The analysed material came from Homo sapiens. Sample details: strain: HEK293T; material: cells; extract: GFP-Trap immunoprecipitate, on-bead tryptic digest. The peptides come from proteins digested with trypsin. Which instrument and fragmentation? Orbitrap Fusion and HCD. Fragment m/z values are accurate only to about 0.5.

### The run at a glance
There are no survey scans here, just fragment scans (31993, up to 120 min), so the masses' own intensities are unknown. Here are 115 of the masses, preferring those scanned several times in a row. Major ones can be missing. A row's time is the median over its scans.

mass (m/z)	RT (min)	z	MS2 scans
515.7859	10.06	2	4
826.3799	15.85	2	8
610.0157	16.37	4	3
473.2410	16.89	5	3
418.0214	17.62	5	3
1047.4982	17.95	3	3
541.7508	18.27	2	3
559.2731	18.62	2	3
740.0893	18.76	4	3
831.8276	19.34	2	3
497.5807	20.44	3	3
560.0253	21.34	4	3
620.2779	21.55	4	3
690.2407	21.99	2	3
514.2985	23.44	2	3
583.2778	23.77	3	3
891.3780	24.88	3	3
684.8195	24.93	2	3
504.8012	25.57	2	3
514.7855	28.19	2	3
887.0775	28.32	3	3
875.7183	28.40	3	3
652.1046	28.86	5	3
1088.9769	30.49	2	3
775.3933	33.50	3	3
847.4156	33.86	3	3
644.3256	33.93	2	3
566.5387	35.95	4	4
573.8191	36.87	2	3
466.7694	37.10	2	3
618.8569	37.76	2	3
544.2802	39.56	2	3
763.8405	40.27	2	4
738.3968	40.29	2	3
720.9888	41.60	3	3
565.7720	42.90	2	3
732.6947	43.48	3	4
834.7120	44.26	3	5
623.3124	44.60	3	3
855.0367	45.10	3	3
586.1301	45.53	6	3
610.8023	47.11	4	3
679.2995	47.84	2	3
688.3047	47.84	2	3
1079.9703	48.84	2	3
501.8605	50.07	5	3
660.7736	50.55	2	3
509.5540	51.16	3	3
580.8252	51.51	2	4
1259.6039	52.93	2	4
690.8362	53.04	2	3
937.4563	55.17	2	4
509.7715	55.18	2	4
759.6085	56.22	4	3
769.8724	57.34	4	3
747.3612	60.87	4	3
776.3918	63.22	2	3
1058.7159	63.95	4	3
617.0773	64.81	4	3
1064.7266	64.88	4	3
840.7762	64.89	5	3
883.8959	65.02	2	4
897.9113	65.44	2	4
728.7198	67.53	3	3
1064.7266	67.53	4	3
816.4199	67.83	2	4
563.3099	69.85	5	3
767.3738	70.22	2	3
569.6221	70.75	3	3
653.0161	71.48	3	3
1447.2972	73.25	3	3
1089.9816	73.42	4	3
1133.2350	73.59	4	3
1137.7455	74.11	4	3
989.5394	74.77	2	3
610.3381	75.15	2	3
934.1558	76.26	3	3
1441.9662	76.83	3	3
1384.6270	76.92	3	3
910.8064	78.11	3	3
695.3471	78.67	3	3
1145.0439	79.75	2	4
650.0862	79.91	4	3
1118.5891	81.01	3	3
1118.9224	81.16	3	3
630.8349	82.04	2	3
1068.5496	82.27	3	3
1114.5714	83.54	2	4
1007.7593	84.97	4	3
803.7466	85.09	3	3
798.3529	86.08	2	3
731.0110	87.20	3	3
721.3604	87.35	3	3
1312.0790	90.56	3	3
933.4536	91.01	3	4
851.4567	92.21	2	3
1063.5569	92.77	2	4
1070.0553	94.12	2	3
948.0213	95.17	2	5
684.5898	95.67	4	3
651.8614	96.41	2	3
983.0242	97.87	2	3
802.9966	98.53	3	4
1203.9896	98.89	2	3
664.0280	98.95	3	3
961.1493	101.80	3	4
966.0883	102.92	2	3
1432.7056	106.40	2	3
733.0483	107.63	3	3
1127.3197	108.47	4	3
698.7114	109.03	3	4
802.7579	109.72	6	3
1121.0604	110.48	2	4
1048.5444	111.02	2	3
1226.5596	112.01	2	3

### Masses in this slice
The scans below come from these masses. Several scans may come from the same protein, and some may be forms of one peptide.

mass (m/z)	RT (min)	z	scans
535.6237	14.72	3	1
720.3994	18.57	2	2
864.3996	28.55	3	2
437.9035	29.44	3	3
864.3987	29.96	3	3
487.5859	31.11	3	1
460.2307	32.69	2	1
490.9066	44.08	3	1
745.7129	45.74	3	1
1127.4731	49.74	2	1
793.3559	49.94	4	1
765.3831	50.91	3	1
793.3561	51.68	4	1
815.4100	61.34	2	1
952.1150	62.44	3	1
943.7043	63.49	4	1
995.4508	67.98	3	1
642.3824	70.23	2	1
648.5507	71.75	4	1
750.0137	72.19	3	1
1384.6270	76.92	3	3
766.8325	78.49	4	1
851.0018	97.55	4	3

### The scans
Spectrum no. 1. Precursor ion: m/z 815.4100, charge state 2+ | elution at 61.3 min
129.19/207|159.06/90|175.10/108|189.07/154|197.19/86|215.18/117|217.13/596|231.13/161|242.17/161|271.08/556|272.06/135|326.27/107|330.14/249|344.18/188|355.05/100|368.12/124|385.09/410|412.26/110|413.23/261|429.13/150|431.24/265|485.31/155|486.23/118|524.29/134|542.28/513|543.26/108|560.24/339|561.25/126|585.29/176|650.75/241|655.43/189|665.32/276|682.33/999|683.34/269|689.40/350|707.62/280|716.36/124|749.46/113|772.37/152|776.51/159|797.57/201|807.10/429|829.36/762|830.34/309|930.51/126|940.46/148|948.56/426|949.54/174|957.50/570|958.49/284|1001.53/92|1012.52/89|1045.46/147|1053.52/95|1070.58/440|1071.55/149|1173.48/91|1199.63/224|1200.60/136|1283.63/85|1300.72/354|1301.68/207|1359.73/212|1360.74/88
Assignments:
mz,ion
271.08,y2 +HD
385.09,y3 +N
585.29,y5 +SI
682.33,y6 +P
829.36,y7 +F
957.50,y8 +K
1070.58,y9 +L
1199.63,y10 +E
1300.72,y11 +T
650.75,y11(2+)
707.62,y12(2+) +I
217.13,b2 +SE
330.14,b3 +I
431.24,b4 +T
560.24,b5 +E
948.56,b8 +LKF
1045.46,b9 +P
1359.73,b12 +SIN
368.12,y3-NH3
665.32,y6-NH3
940.46,y8-NH3
1053.52,y9-NH3
1283.63,y11-NH3
413.23,b4-H2O
542.28,b5-H2O
655.43,b6-H2O
930.51,b8-H2O
189.07,a2
543.26,b5-H2O 13C
561.25,b5 13C
683.34,y6 13C
830.34,y7 13C
949.54,b8 13C
958.49,y8 13C
1071.55,y9 13C
1200.60,y10 13C
1301.68,y11 13C
1360.74,b12 13C
Top candidate: SEITELKFPSINHD
Confidence: almost certain, 99%
From: CTP synthase 1 (CTPS1, P17812)

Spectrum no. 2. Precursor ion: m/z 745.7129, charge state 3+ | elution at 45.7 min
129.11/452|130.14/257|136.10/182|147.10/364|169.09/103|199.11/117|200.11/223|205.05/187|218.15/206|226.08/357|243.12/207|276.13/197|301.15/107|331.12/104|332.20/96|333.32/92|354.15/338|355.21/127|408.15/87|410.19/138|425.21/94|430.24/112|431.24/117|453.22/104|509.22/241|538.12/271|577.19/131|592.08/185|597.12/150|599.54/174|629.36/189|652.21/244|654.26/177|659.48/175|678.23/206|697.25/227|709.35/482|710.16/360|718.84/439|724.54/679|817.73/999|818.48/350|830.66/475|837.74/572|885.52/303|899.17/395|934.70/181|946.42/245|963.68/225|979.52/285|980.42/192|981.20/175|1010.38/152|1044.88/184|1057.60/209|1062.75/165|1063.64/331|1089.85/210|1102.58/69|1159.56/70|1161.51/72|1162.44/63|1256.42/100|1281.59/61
Assignments:
mz,ion
147.10,y1 +K
218.15,y2 +A
331.12,y3 +L
354.15,y6(2+) +QFT
538.12,y9(2+) +PNR
830.66,y14(2+)
899.17,y15(2+) +H
654.26,y16(3+) +Y
205.05,b2 +M[Oxidation]G
276.13,b3 +A
1161.51,b10
129.11,y1-H2O
200.11,y2-H2O
1057.60,y9-NH3
1044.88,y18(2+) or b18(2+)
136.10,immonium Y
1162.44,b10 13C
Top candidate: M[Oxidation]GAYHTIELEPNRQFTLAK
Confidence: almost certain, 99%
From: Protein pelota homolog (PELO, Q9BRX2)

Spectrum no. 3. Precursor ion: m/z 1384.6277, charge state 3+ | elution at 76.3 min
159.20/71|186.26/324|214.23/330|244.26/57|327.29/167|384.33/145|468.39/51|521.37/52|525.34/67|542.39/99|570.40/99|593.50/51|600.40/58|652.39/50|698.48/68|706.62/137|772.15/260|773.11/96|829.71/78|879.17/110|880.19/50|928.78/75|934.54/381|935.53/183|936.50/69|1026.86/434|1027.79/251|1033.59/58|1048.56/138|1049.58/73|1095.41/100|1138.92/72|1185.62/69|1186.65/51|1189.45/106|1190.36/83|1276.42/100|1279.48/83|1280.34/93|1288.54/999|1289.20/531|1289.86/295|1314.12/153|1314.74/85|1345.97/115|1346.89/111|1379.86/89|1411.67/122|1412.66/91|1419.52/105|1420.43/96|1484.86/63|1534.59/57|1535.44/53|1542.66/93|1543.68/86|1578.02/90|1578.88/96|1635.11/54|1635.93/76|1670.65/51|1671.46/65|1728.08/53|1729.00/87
Assignments:
mz,ion
521.37,y5
652.39,y6 +M
934.54,y9 +PGQ
1048.56,y10 +N
1185.62,y11 +H
593.50,y11(2+)
1314.74,y12 +E
1411.67,y13 +P
706.62,y13(2+)
1542.66,y14 +M
772.15,y14(2+)
829.71,y15(2+) +D
879.17,y16(2+) +V
928.78,y17(2+) +V
1026.86,y19(2+) +PV
1095.41,y20(2+) +H
1138.92,y21(2+) +S
1288.54,y24(2+) +PTT
1345.97,y25(2+) +D
1419.52,y26(2+) +F
1534.59,y28(2+) +TE
1578.02,y29(2+) +S
1635.11,y30(2+) +N
1670.65,y31(2+) +A
1728.08,y32(2+) +D
214.23,b2 +NV
327.29,b3 +L
384.33,b4 +G
570.40,b5 +W
698.48,b6 +Q
1186.65,b11
186.26,a2
542.39,a5
159.20,immonium W
935.53,y9 13C
1049.58,y10 13C
1412.66,y13 13C
1543.68,y14 13C
Top candidate: NVLGWQDANSTEFDPTTSHPVVVDMPEHNPGQMGGTMR
Confidence: almost certain, 99%
From: CTP synthase 1 (CTPS1, P17812)

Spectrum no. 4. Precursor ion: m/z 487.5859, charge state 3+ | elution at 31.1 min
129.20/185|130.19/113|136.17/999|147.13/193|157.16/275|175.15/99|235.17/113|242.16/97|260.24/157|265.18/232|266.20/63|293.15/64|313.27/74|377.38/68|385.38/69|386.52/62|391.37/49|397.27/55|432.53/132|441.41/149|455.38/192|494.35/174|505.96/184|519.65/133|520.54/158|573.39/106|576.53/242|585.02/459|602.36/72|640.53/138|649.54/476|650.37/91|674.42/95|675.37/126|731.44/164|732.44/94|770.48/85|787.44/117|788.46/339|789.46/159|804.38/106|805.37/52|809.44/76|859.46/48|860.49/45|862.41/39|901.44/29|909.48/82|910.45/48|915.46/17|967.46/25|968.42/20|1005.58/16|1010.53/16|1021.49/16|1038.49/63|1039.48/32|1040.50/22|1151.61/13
Assignments:
mz,ion
147.13,y1 +K
260.24,y2 +L
397.27,y3 +H
494.35,y4 +P
585.02,y9(2+)
649.54,y10(2+) +E
293.15,b2 +YE
391.37,b6(2+)
967.46,b7 +W
129.20,y1-H2O
242.16,y2-H2O
640.53,y10-H2O(2+)
265.18,a2
136.17,immonium Y
Top candidate: YEQGRFWPHLK
Confidence: almost certain, 99%
From: Protein deacetylase HDAC6 (HDAC6, Q9UBN7)

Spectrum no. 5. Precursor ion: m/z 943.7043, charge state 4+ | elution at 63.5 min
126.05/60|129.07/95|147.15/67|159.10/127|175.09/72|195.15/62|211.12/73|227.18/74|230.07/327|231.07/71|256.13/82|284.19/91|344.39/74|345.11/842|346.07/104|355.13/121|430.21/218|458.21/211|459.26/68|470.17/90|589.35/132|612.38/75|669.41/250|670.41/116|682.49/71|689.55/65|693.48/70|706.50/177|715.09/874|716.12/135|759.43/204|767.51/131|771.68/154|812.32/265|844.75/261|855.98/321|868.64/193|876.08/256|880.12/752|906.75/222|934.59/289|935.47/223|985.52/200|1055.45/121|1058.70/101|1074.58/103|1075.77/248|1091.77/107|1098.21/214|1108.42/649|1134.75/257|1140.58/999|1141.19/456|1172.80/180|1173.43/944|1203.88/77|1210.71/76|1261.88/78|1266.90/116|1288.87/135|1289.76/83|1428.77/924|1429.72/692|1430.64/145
Assignments:
mz,ion
147.15,y1 +K
284.19,y2 +H
355.13,y3 +A
612.38,y6 +GTV
669.41,y7 +G
985.52,y10 +ANM
767.51,y15(2+)
844.75,y17(2+) +GP
1108.42,y30(3+)
1210.71,y33(3+) +IPP
256.13,b3 +AAI
715.09,b19(3+)
1428.77,y14-H2O
934.59,y19-H2O(2+)
126.05,b2-NH3
1288.87,b24-H3PO4(2+)
670.41,y7 13C
Top candidate: AAIPPPVYEEQDRPRS[Phospho]PTGPSNSFLANMGGTVAHK
Confidence: about even, 50%
Competing matches: AAIPPPVYEEQDRPRSPTGPSNS[Phospho]FLANMGGTVAHK, less likely, 15%; AAIPPPVYEEQDRPRSPTGPS[Phospho]NSFLANMGGTVAHK, less likely, 10%; AAIPPPVYEEQDRPRSPT[Phospho]GPSNSFLANMGGTVAHK, less likely, 5%
From: Splicing factor 45 (RBM17, Q96I25)

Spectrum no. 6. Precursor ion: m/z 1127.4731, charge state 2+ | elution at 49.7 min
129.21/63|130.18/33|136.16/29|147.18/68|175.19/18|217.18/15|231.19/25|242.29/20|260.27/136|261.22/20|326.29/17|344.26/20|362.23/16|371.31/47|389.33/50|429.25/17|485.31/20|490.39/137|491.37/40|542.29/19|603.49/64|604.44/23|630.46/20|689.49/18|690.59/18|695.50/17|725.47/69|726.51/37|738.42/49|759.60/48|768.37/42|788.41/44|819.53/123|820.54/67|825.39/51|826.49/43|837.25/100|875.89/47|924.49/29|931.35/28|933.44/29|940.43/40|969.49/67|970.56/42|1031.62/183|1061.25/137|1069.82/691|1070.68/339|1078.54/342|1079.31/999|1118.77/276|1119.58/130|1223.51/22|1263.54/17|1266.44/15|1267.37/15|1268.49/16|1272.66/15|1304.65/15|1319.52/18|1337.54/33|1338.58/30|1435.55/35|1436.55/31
Assignments:
mz,ion
147.18,y1 +K
260.27,y2 +L
389.33,y3 +E
490.39,y4 +T
603.49,y5 +I
819.53,y7 +SE
1031.62,y9 +PD
837.25,y15(2+)
1069.82,y19(2+)
217.18,b2 +DT
738.42,b6
825.39,b7 +S
969.49,b9 +GS
1223.51,b11 +SS[Phospho]
1435.55,b13 +PD
933.44,b17(2+)
129.21,y1-H2O
242.29,y2-H2O
371.31,y3-H2O
1061.25,y19-H2O(2+)
362.23,b3-H2O
1337.54,b13-H3PO4
1078.54,precursor-H3PO4(2+)
1118.77,precursor-H2O(2+)
136.16,immonium Y
491.37,y4 13C
604.44,y5 13C
820.54,y7 13C
1338.58,b13-H3PO4 13C
1436.55,b13 13C
Top candidate: DTYSDRSGSSS[Phospho]PDSEITELK
Confidence: about even, 55%
Competing matches: DTYSDRSGSS[Phospho]SPDSEITELK, about even, 40%
From: CTP synthase 1 (CTPS1, P17812)

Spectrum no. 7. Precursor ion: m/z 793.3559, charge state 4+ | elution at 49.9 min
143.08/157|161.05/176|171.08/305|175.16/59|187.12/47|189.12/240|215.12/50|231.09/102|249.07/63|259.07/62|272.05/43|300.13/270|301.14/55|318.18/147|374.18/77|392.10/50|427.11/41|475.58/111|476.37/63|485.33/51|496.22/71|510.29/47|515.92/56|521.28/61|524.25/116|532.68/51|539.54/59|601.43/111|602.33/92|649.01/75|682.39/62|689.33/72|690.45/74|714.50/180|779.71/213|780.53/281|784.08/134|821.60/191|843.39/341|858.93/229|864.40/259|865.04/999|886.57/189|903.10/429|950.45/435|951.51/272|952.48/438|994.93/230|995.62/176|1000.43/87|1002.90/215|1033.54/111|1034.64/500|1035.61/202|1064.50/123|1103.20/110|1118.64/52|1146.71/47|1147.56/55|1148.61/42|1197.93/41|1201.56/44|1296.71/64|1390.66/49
Assignments:
mz,ion
175.16,y1 +R
521.28,y5
427.11,y8(2+) +GQM[Oxidation]
950.45,y9 +P
1064.50,y10 +N
532.68,y10(2+)
1201.56,y11 +H
714.50,y13(2+) +PE
779.71,y14(2+) +M
1034.64,y19(2+)
1103.20,y20(2+) +H
1146.71,y21(2+) +S
994.93,y27(3+)
189.12,b2 +ST
318.18,b3 +E
171.08,b2-H2O
300.13,b3-H2O
161.05,a2
903.10,y25(3+) or b25(3+)
951.51,y9 13C
Top candidate: STEFDPTTSHPVVVDMPEHNPGQM[Oxidation]GGTMR
Confidence: highly likely, 95%
From: CTP synthase 1 (CTPS1, P17812)

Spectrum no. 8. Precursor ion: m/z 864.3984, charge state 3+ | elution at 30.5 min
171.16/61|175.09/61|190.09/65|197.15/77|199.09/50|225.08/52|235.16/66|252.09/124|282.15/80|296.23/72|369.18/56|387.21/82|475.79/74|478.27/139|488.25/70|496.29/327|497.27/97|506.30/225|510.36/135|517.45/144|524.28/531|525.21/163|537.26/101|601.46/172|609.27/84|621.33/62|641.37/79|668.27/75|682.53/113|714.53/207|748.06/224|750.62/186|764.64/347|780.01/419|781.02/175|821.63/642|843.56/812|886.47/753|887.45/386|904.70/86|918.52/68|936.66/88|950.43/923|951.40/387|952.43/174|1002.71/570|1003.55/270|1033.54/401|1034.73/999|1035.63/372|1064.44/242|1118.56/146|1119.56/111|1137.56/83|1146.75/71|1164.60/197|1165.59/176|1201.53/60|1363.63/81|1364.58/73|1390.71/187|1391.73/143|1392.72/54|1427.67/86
Against scan 7, the neutral mass is about 579.22 Da lighter. The peaks in common include scan 7's y1, y9, y10, y11, y13(2+), y14(2+), y19(2+) and y21(2+).
Assignments:
mz,ion
175.09,y1 +R
537.26,y5
668.27,y6 +M
950.43,y9 +PGQ
475.79,y9(2+)
1064.44,y10 +N
1201.53,y11 +H
601.46,y11(2+)
1427.67,y13 +PE
714.53,y13(2+)
780.01,y14(2+) +M
936.66,y17(2+) +VVD
1034.73,y19(2+) +PV
1146.75,y21(2+) +SH
199.09,b2 +PT
387.21,b4 +TS
524.28,b5 +H
621.33,b6 +P
918.52,b9 +VVV
1033.54,b10 +D
517.45,b10(2+)
1164.60,b11 +M
1390.71,b13 +PE
764.64,b14(2+) +H
821.63,b15(2+) +N
1137.56,y21-H2O(2+)
282.15,b3-H2O
369.18,b4-H2O
506.30,b5-H2O
171.16,a2
496.29,a5
525.21,b5 13C
951.40,y9 13C
1165.59,b11 13C
1391.73,b13 13C
Top candidate: PTTSHPVVVDMPEHNPGQMGGTM[Oxidation]R
Confidence: more likely than not, 70%
Competing matches: PTTSHPVVVDMPEHNPGQM[Oxidation]GGTMR, less likely, 30%
From: CTP synthase 1 (CTPS1, P17812)

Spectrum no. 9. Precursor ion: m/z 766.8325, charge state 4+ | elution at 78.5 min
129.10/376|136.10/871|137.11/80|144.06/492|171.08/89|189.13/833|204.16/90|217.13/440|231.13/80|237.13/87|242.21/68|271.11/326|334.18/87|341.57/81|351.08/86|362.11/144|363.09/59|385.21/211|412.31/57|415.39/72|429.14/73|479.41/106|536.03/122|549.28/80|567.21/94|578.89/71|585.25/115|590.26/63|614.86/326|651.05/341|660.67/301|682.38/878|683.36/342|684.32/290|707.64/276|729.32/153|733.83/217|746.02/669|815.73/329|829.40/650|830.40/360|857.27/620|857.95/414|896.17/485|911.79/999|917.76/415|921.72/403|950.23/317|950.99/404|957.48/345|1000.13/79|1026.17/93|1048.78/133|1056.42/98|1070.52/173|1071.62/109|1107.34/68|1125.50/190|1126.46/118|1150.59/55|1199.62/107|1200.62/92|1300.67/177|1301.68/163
Assignments:
mz,ion
271.11,y2 +HD
385.21,y3 +N
585.25,y5 +SI
682.38,y6 +P
829.40,y7 +F
415.39,y7(2+)
957.48,y8 +K
479.41,y8(2+)
1070.52,y9 +L
536.03,y9(2+)
1199.62,y10 +E
1300.67,y11 +T
651.05,y11(2+)
707.64,y12(2+) +I
815.73,y14(2+) +SE
921.72,y16(2+) +PD
614.86,y16(3+)
1048.78,y18(2+) +SS[Phospho]
950.23,y25(3+)
217.13,b2 +DT
1056.42,b10
660.67,b12(2+) +S[Phospho]P
746.02,b20(3+)
567.21,y5-H2O
362.11,b3-H2O
1125.50,b11-H3PO4
189.13,a2
136.10,immonium Y
683.36,y6 13C
830.40,y7 13C
1071.62,y9 13C
1126.46,b11-H3PO4 13C
1200.62,y10 13C
1301.68,y11 13C
Top candidate: DTYSDRSGSSS[Phospho]PDSEITELKFPSINHD
Confidence: less likely, 35%
Competing matches: DTYSDRS[Phospho]GSSSPDSEITELKFPSINHD, less likely, 20%; DTYS[Phospho]DRSGSSSPDSEITELKFPSINHD, less likely, 15%; DTYSDRSGS[Phospho]SSPDSEITELKFPSINHD, less likely, 10%
From: CTP synthase 1 (CTPS1, P17812)

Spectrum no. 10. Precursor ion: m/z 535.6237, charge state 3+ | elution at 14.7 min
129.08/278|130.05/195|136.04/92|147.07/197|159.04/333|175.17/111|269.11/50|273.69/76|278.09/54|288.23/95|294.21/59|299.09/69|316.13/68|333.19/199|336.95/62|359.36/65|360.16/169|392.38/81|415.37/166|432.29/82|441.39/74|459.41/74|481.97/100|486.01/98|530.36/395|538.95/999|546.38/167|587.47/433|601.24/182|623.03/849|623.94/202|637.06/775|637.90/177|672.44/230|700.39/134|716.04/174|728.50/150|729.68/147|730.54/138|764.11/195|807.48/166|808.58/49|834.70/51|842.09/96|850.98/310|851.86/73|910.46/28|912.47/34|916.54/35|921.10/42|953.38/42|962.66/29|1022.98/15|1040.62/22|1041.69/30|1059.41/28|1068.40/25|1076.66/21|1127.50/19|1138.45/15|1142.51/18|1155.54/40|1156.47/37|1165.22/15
Assignments:
mz,ion
147.07,y1 +K
333.19,y2 +W
294.21,b2 +HR
962.66,b7
481.97,b7(2+)
1076.66,b8 +N
538.95,b8(2+)
637.06,b10(2+) +PV
129.08,y1-H2O
316.13,y2-NH3
415.37,y3-NH3
1155.54,b9-H2O
432.29,y3 or b6(2+)
587.47,b9(2+) or b4
159.04,immonium W
Top candidate: HRHRFEVNPVWK
Confidence: almost certain, 99%
From: CTP synthase 1 (CTPS1, P17812)

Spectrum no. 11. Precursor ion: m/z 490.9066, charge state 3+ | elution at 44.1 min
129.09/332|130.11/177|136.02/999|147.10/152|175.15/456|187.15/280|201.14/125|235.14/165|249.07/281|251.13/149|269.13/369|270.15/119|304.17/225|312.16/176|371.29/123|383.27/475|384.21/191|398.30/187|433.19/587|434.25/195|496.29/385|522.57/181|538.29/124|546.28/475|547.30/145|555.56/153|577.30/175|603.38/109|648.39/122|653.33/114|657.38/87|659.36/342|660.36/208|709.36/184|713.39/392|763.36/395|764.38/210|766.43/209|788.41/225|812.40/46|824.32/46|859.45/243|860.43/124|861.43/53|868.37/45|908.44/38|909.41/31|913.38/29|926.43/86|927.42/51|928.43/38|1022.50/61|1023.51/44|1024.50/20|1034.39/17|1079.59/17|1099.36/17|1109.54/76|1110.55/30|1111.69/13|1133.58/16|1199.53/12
Assignments:
mz,ion
175.15,y1 +R
312.16,y2 +H
383.27,y3 +A
496.29,y4 +L
659.36,y5 +Y
788.41,y6 +E
859.45,y7 +A
1022.50,y8 +Y
1109.54,y9 +S
555.56,y9(2+)
249.07,b2 +M[Oxidation]T
812.40,b7
546.28,y9-H2O(2+)
653.33,y11-H2O(2+)
136.02,immonium Y
860.43,y7 13C
1023.51,y8 13C
1110.55,y9 13C
Top candidate: M[Oxidation]TLSYAEYLAHR
Confidence: almost certain, 99%
From: Nuclear protein AMMECR1 (AMMECR1, Q9Y4X0)

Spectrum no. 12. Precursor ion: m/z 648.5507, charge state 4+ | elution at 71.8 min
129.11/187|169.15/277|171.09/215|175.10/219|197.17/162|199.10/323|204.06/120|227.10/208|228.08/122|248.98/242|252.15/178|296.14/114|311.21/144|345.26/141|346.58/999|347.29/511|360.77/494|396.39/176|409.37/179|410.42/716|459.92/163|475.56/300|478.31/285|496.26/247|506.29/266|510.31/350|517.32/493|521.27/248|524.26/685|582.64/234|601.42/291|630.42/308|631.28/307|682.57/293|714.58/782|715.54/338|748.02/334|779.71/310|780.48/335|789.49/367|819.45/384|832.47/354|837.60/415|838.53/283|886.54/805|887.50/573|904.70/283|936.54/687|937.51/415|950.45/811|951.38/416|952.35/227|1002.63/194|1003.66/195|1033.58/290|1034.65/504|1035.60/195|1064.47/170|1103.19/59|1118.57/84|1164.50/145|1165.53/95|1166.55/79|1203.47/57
Against scan 7, this peptide measures about 579.22 Da lighter. Shared peaks include that scan's y1, y5, y9, y10, y13(2+), y14(2+), y19(2+) and y20(2+).
Assignments:
mz,ion
175.10,y1 +R
204.06,y3(2+) +TM
521.27,y5 +GG
950.45,y9
1064.47,y10 +N
601.42,y11(2+) +H
714.58,y13(2+) +PE
779.71,y14(2+) +M
837.60,y15(2+) +D
936.54,y17(2+) +VV
1034.65,y19(2+) +PV
1103.19,y20(2+) +H
832.47,y23(3+) +TTS
199.10,b2 +PT
524.26,b5 +TSH
311.21,b6(2+) +P
360.77,b7(2+) +V
819.45,b8 +V
410.42,b8(2+)
459.92,b9(2+) +V
1033.58,b10 +D
517.32,b10(2+)
1164.50,b11 +M
510.31,b14(3+) +PEH
506.29,b5-H2O
171.09,a2
496.26,a5
951.38,y9 13C
1165.53,b11 13C
Top candidate: PTTSHPVVVDMPEHNPGQM[Oxidation]GGTMR
Confidence: highly likely, 95%
From: CTP synthase 1 (CTPS1, P17812)

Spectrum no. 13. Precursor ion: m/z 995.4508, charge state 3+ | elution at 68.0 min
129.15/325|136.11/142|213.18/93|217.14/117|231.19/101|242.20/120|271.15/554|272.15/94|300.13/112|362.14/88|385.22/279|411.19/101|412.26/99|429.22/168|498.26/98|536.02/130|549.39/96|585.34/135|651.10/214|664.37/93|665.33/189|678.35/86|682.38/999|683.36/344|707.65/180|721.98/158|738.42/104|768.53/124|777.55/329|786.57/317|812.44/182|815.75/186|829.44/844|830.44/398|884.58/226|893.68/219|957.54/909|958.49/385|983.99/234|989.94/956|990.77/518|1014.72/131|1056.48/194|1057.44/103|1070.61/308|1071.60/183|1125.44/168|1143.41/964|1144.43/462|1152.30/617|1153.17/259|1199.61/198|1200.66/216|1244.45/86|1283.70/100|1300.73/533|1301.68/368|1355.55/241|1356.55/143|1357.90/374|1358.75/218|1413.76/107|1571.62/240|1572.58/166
Compared with scan 1, the neutral mass is about 1354.53 Da heavier. The peaks in common include scan 1's y6, y7, y8, y9, y10, y11, y11(2+) and y12(2+). Shifted by that mass: scan 1's b2 to 1571.62 (b15 here).
Assignments:
mz,ion
271.15,y2 +HD
385.22,y3 +N
498.26,y4 +I
585.34,y5 +S
682.38,y6 +P
829.44,y7 +F
957.54,y8 +K
1070.61,y9 +L
536.02,y9(2+)
1199.61,y10 +E
1300.73,y11 +T
651.10,y11(2+)
1413.76,y12 +I
707.65,y12(2+)
815.75,y14(2+) +SE
217.14,b2 +DT
738.42,b6
1056.48,b10
1143.41,b11 +S
1355.55,b13 +PD
678.35,b13(2+)
721.98,b14(2+) +S
1571.62,b15 +E
786.57,b15(2+)
893.68,b17(2+) +IT
1014.72,b19(2+) +EL
1152.30,b21(2+) +KF
768.53,b21(3+)
1200.66,b22(2+) +P
1244.45,b23(2+) +S
1357.90,b25(2+) +IN
664.37,y6-H2O
665.33,y6-NH3
812.44,y7-NH3
1283.70,y11-NH3
362.14,b3-H2O
1125.44,b11-H2O
777.55,b15-H2O(2+)
884.58,b17-H2O(2+)
136.11,immonium Y
683.36,y6 13C
830.44,y7 13C
958.49,y8 13C
1057.44,b10 13C
1071.60,y9 13C
1144.43,b11 13C
1301.68,y11 13C
1356.55,b13 13C
1572.58,b15 13C
Top candidate: DTYSDRSGSSSPDSEITELKFPSINHD
Confidence: almost certain, 99%
From: CTP synthase 1 (CTPS1, P17812)

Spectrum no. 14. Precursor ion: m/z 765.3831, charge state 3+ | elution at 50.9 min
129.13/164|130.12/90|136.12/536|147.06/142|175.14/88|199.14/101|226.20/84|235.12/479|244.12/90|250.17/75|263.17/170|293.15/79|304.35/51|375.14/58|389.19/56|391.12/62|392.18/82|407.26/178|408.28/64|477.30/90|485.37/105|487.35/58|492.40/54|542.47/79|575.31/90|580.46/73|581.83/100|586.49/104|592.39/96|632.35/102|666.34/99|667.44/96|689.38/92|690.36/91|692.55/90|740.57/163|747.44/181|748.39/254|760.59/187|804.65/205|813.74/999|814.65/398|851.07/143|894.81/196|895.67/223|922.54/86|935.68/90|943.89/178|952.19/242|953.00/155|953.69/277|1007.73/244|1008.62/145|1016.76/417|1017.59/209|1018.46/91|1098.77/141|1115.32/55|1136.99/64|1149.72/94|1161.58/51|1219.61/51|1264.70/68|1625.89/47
Assignments:
mz,ion
147.06,y1 +K
407.26,y3 +FI
1149.72,y9
575.31,y9(2+)
1264.70,y10 +D
1625.89,y13 +PTY
813.74,y13(2+)
894.81,y14(2+) +Y
952.19,y15(2+) +N
1016.76,y16(2+) +E
263.17,b2 +VY
392.18,b3 +E
129.13,y1-H2O
389.19,y3-H2O
632.35,y5-H2O
804.65,y13-H2O(2+)
1007.73,y16-H2O(2+)
748.39,b6-H2O
235.12,a2
935.68,y7 or b15-H2O(2+)
136.12,immonium Y
408.28,y3 13C
Top candidate: VYENYPTYDLTERKDFIK
Confidence: almost certain, 99%
From: Protein DEK (DEK, P35659)

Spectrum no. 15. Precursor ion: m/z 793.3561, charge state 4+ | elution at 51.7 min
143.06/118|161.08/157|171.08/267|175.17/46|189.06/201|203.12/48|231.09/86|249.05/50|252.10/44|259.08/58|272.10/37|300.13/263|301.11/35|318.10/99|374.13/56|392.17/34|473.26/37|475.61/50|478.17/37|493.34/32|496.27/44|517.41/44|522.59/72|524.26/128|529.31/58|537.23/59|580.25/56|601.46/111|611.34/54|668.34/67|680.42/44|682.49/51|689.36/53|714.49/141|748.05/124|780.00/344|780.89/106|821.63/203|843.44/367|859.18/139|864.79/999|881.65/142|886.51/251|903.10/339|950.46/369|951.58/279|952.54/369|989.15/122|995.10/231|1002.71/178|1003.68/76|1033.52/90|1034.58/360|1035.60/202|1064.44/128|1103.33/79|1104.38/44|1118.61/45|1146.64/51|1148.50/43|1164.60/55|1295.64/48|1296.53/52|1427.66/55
The same precursor as scan 7, but 2 min later. A modification may sit on another residue here, which would move the fragments between the two sites. Recurring here: scan 7's y1, y9, y10, y13(2+), y14(2+), y19(2+), y21(2+) and y27(3+).
Assignments:
mz,ion
175.17,y1 +R
537.23,y5
668.34,y6 +M
950.46,y9 +PGQ
475.61,y9(2+)
1064.44,y10 +N
601.46,y11(2+) +H
1427.66,y13 +PE
714.49,y13(2+)
780.00,y14(2+) +M
1034.58,y19(2+)
1146.64,y21(2+) +SH
864.79,y24(3+) +PTT
903.10,y25(3+) +D
995.10,y27(3+) +EF
189.06,b2 +ST
318.10,b3 +E
580.25,b5 +FD
171.08,b2-H2O
300.13,b3-H2O
161.08,a2
951.58,y9 13C
Top candidate: STEFDPTTSHPVVVDMPEHNPGQMGGTM[Oxidation]R
Confidence: highly likely, 85%
Competing matches: STEFDPTTSHPVVVDMPEHNPGQM[Oxidation]GGTMR, less likely, 15%
From: CTP synthase 1 (CTPS1, P17812)

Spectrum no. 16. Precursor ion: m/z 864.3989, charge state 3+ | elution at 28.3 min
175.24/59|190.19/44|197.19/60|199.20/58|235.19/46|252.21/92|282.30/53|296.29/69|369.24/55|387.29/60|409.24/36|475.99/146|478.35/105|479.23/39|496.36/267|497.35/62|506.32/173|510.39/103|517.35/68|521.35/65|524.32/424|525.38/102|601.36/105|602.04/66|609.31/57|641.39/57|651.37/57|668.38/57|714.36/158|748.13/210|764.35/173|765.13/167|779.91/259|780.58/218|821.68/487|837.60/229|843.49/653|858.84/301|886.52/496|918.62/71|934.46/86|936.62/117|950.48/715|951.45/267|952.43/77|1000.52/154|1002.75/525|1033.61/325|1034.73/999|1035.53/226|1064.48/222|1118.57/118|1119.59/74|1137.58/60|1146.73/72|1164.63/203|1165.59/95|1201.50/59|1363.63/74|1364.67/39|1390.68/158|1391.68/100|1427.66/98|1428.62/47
Same neutral mass as scan 12, in a different charge state, but 43 min earlier. The peaks in common include that scan's y9, y10, y11(2+), y13(2+), y14(2+), y15(2+), y17(2+) and y19(2+).
Assignments:
mz,ion
175.24,y1 +R
521.35,y5
668.38,y6 +M[Oxidation]
950.48,y9 +PGQ
475.99,y9(2+)
1064.48,y10 +N
1201.50,y11 +H
601.36,y11(2+)
1427.66,y13 +PE
714.36,y13(2+)
779.91,y14(2+) +M
837.60,y15(2+) +D
936.62,y17(2+) +VV
1034.73,y19(2+) +PV
199.20,b2 +PT
387.29,b4 +TS
524.32,b5 +H
918.62,b9
1033.61,b10 +D
517.35,b10(2+)
1164.63,b11 +M
1390.68,b13 +PE
764.35,b14(2+) +H
821.68,b15(2+) +N
651.37,y6-NH3
1137.58,y21-H2O(2+)
282.30,b3-H2O
369.24,b4-H2O
506.32,b5-H2O
496.36,a5
858.84,precursor-H2O(3+)
525.38,b5 13C
951.45,y9 13C
1165.59,b11 13C
1391.68,b13 13C
1428.62,y13 13C
Top candidate: PTTSHPVVVDMPEHNPGQM[Oxidation]GGTMR
Confidence: highly likely, 90%
Competing matches: PTTSHPVVVDMPEHNPGQMGGTM[Oxidation]R, less likely, 10%
From: CTP synthase 1 (CTPS1, P17812)

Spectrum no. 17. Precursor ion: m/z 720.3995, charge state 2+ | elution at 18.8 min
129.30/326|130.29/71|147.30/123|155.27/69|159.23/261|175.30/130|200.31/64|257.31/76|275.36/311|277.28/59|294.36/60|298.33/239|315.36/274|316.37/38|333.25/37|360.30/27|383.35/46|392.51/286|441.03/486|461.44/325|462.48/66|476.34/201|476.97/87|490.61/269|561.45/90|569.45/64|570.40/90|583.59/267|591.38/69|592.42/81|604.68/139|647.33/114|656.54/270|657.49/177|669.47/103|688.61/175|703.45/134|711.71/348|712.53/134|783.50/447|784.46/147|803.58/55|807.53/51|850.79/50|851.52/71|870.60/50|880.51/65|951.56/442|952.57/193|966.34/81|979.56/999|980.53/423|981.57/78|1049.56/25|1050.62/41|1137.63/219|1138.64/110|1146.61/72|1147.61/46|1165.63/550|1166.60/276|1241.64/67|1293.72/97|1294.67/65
Assignments:
mz,ion
147.30,y1 +K
275.36,y2 +K
461.44,y3 +W
657.49,y5 +PV
870.60,y7 +VN
1146.61,y9 +FE
294.36,b2 +HR
570.40,b4 +FE
669.47,b5 +V
783.50,b6 +N
392.51,b6(2+)
880.51,b7 +P
441.03,b7(2+)
979.56,b8 +V
1165.63,b9 +W
583.59,b9(2+)
1293.72,b10 +K
257.31,y2-H2O
277.28,b2-NH3
951.56,a8
1137.63,a9
129.30,y1-H2O or y2-H2O(2+)
711.71,precursor-H2O(2+)
159.23,immonium W
462.48,y3 13C
784.46,b6 13C
980.53,b8 13C
1166.60,b9 13C
1294.67,b10 13C
Top candidate: HRFEVNPVWKK
Confidence: almost certain, 99%
From: CTP synthase 1 (CTPS1, P17812)

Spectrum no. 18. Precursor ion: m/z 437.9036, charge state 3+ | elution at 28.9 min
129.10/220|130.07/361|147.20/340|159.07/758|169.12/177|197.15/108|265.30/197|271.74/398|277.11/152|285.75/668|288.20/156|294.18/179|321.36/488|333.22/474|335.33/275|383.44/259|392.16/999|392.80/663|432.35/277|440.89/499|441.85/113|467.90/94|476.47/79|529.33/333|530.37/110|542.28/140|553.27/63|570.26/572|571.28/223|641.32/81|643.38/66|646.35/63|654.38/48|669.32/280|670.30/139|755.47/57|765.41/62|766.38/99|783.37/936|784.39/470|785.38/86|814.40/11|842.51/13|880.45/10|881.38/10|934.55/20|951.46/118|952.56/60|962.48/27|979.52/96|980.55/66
Compared with scan 17, the neutral mass is about 128.10 Da lighter. Recurring here: that scan's b4, b5, b6, b6(2+), b7, b7(2+), b8 and y1. Moved by the same mass: scan 17's y3 to 333.22 (y2 here), y5 to 529.33 (y4 here).
Assignments:
mz,ion
147.20,y1 +K
333.22,y2 +W
529.33,y4 +PV
265.30,y4(2+)
643.38,y5 +N
294.18,b2 +HR
570.26,b4 +FE
285.75,b4(2+)
669.32,b5 +V
335.33,b5(2+)
783.37,b6 +N
392.16,b6(2+)
880.45,b7 +P
440.89,b7(2+)
979.52,b8 +V
129.10,y1-H2O
130.07,y1-NH3
277.11,b2-NH3
553.27,b4-NH3
765.41,b6-H2O
766.38,b6-NH3
962.48,b8-NH3
542.28,a4
383.44,b6-H2O(2+) or b9-H2O(3+)
159.07,immonium W
530.37,y4 13C
571.28,b4 13C
670.30,b5 13C
784.39,b6 13C
980.55,b8 13C
Top candidate: HRFEVNPVWK
Confidence: almost certain, 99%
From: CTP synthase 1 (CTPS1, P17812)

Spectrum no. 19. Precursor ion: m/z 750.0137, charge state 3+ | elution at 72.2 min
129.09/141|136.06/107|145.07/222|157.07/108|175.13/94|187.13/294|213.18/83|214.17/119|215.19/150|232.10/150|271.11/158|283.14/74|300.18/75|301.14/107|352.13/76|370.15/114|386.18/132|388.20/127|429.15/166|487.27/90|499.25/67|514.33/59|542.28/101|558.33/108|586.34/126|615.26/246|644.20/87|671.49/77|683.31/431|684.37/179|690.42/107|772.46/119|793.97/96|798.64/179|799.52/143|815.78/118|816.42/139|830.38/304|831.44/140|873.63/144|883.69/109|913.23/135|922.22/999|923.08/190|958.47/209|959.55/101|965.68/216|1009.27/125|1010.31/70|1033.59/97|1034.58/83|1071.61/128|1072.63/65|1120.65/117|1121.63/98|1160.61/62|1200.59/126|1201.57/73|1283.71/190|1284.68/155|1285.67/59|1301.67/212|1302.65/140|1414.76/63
Assignments:
mz,ion
271.11,y2 +HD
136.06,y2(2+)
386.18,y3 +N[Deamidated]
499.25,y4 +I
586.34,y5 +S
683.31,y6 +P
830.38,y7 +F
958.47,y8 +K
1071.61,y9 +L
1200.59,y10 +E
1301.67,y11 +T
1414.76,y12 +I
772.46,y13(2+) +E
815.78,y14(2+) +S
873.63,y15(2+) +D
922.22,y16(2+) +P
615.26,y16(3+)
965.68,y17(2+) +S
644.20,y17(3+)
1009.27,y18(2+) +S
145.07,b2 +SG
232.10,b3 +S
214.17,b3-H2O
301.14,b4-H2O
388.20,b5-H2O
684.37,y6 13C
831.44,y7 13C
959.55,y8 13C
1072.63,y9 13C
1201.57,y10 13C
1302.65,y11 13C
Top candidate: SGSSSPDSEITELKFPSIN[Deamidated]HD
Confidence: almost certain, 99%
From: CTP synthase 1 (CTPS1, P17812)

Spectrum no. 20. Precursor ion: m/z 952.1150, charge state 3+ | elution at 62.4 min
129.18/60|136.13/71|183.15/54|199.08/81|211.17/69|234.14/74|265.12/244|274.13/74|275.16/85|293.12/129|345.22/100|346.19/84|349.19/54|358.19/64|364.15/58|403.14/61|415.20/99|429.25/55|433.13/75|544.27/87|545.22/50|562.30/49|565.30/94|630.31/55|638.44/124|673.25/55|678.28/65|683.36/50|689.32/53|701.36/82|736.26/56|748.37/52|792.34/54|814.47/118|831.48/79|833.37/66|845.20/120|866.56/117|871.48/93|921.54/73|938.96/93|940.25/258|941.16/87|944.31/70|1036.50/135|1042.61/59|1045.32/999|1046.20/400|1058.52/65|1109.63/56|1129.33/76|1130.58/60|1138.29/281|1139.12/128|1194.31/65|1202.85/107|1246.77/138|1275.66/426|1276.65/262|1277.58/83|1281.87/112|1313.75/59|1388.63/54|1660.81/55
Assignments:
mz,ion
234.14,y2 +SK
349.19,y3 +D
565.30,y5 +SE
678.28,y6 +L
792.34,y7 +N
921.54,y8 +E
1275.66,y11 +PKE
638.44,y11(2+)
1388.63,y12 +I
1660.81,y16
866.56,y17(2+) +A
940.25,y18(2+) +F
1045.32,y20(2+) +PL
1109.63,y21(2+) +E
1138.29,y22(2+) +G
1202.85,y23(2+) +E
1281.87,y25(2+) +AS
293.12,b2 +EY
364.15,b3 +A
129.18,y1-H2O
1129.33,y22-H2O(2+)
275.16,b2-H2O
433.13,b4-H2O
748.37,b7-H2O
689.32,b14-H2O(2+)
265.12,a2
1036.50,y20-NH3(2+) or y20-H2O(2+)
136.13,immonium Y
1276.65,y11 13C
Top candidate: EYASEGEPLFAGGSAIPKEENLSEDSK
Confidence: almost certain, 99%
From: Sex comb on midleg-like protein 2 (SCML2, Q9UQR0)

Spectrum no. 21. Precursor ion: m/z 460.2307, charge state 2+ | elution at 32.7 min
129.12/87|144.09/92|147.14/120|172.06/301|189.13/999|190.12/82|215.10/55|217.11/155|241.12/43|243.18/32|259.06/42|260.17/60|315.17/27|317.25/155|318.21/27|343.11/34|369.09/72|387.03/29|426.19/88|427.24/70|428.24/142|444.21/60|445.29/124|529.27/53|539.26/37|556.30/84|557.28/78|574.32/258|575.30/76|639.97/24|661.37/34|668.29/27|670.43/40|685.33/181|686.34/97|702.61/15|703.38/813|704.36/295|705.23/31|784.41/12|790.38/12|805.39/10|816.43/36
Assignments:
mz,ion
147.14,y1 +K
260.17,y2 +L
317.25,y3 +G
445.29,y4 +Q
574.32,y5 +E
703.38,y6 +E
816.43,y7 +L
217.11,b2 +CL
129.12,y1-H2O
243.18,y2-NH3
428.24,y4-NH3
556.30,y5-H2O
685.33,y6-H2O
189.13,a2
704.36,y6 13C
Top candidate: CLEEQGLK
Confidence: almost certain, 99%
From: CTP synthase 1 (CTPS1, P17812)

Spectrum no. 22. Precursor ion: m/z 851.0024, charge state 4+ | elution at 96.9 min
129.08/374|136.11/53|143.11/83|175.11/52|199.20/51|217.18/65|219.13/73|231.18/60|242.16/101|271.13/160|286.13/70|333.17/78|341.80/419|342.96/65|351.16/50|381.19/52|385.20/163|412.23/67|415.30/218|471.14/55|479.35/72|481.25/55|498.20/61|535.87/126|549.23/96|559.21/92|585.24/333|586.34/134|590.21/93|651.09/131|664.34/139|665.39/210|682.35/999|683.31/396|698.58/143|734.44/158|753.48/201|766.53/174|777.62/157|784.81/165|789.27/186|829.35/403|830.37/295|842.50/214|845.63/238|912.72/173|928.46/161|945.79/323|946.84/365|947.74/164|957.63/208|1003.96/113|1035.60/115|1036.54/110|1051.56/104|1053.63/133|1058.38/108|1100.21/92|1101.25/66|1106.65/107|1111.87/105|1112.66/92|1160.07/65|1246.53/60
Assignments: none made
Top candidate: no confident match

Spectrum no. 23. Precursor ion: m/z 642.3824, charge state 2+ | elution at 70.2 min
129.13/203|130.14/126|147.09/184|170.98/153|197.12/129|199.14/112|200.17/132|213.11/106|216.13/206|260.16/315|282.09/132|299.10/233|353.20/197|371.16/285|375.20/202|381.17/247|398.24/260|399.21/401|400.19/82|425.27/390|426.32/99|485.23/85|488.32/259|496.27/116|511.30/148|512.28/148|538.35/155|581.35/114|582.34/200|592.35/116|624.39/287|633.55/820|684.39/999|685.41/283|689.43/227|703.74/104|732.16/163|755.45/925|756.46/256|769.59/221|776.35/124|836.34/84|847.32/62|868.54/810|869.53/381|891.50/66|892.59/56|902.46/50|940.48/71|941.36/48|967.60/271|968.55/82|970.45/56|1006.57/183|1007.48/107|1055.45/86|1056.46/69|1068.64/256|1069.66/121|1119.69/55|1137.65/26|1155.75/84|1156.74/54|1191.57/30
Assignments:
mz,ion
147.09,y1 +K
260.16,y2 +L
375.20,y3 +D
488.32,y4 +I
684.39,y6 +PV
755.45,y7 +A
868.54,y8 +L
967.60,y9 +V
1068.64,y10 +T
1155.75,y11 +S
216.13,b2 +QS
129.13,y1-H2O
199.14,b2-NH3
299.10,b3-H2O
398.24,b4-H2O
399.21,b4-NH3
511.30,b5-H2O
512.28,b5-NH3
582.34,b6-H2O
891.50,b9-H2O
1006.57,b10-H2O
1119.69,b11-H2O
633.55,precursor-H2O(2+)
400.19,b4-NH3 13C
685.41,y6 13C
756.46,y7 13C
869.53,y8 13C
968.55,y9 13C
1069.66,y10 13C
1156.74,y11 13C
Top candidate: QSTVLAPVIDLK
Confidence: almost certain, 99%
From: Splicing factor 45 (RBM17, Q96I25)

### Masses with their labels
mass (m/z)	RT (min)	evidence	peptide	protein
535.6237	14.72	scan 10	HRHRFEVNPVWK	CTPS1
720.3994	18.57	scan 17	HRFEVNPVWKK	CTPS1
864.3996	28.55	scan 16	PTTSHPVVVDMPEHNPGQM[Oxidation]GGTMR (site uncertain)	CTPS1
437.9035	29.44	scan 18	HRFEVNPVWK	CTPS1
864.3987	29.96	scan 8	PTTSHPVVVDMPEHNPGQMGGTM[Oxidation]R (site uncertain)	CTPS1
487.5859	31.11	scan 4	YEQGRFWPHLK	HDAC6
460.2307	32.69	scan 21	CLEEQGLK	CTPS1
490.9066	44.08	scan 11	M[Oxidation]TLSYAEYLAHR	AMMECR1
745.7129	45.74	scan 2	M[Oxidation]GAYHTIELEPNRQFTLAK	PELO
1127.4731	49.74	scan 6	DTYSDRSGSSS[Phospho]PDSEITELK (site uncertain)	CTPS1
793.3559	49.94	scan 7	STEFDPTTSHPVVVDMPEHNPGQM[Oxidation]GGTMR	CTPS1
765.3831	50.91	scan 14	VYENYPTYDLTERKDFIK	DEK
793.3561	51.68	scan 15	STEFDPTTSHPVVVDMPEHNPGQMGGTM[Oxidation]R (site uncertain)	CTPS1
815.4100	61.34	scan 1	SEITELKFPSINHD	CTPS1
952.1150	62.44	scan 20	EYASEGEPLFAGGSAIPKEENLSEDSK	SCML2
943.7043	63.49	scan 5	AAIPPPVYEEQDRPRS[Phospho]PTGPSNSFLANMGGTVAHK (site uncertain)	RBM17
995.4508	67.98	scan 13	DTYSDRSGSSSPDSEITELKFPSINHD	CTPS1
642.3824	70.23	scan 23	QSTVLAPVIDLK	RBM17
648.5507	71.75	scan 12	PTTSHPVVVDMPEHNPGQM[Oxidation]GGTMR	CTPS1
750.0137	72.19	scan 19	SGSSSPDSEITELKFPSIN[Deamidated]HD	CTPS1
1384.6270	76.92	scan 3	NVLGWQDANSTEFDPTTSHPVVVDMPEHNPGQMGGTMR	CTPS1
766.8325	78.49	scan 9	DTYSDRSGSSS[Phospho]PDSEITELKFPSINHD (site uncertain)	CTPS1
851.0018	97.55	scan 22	unlabelled	-

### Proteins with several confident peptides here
- Scans 1, 3, 6, 7, 8, 9, 10, 12, 13, 15, 16, 17, 18, 19 and 21: 11 peptides of CTP synthase 1 (CTPS1, P17812). These scans cover residues 412-449, 478-498 and 565-591 of its 591 residues.
- Scans 5 and 23: 2 peptides of Splicing factor 45 (RBM17, Q96I25). These scans cover residues 47-58 and 207-241 of its 401 residues.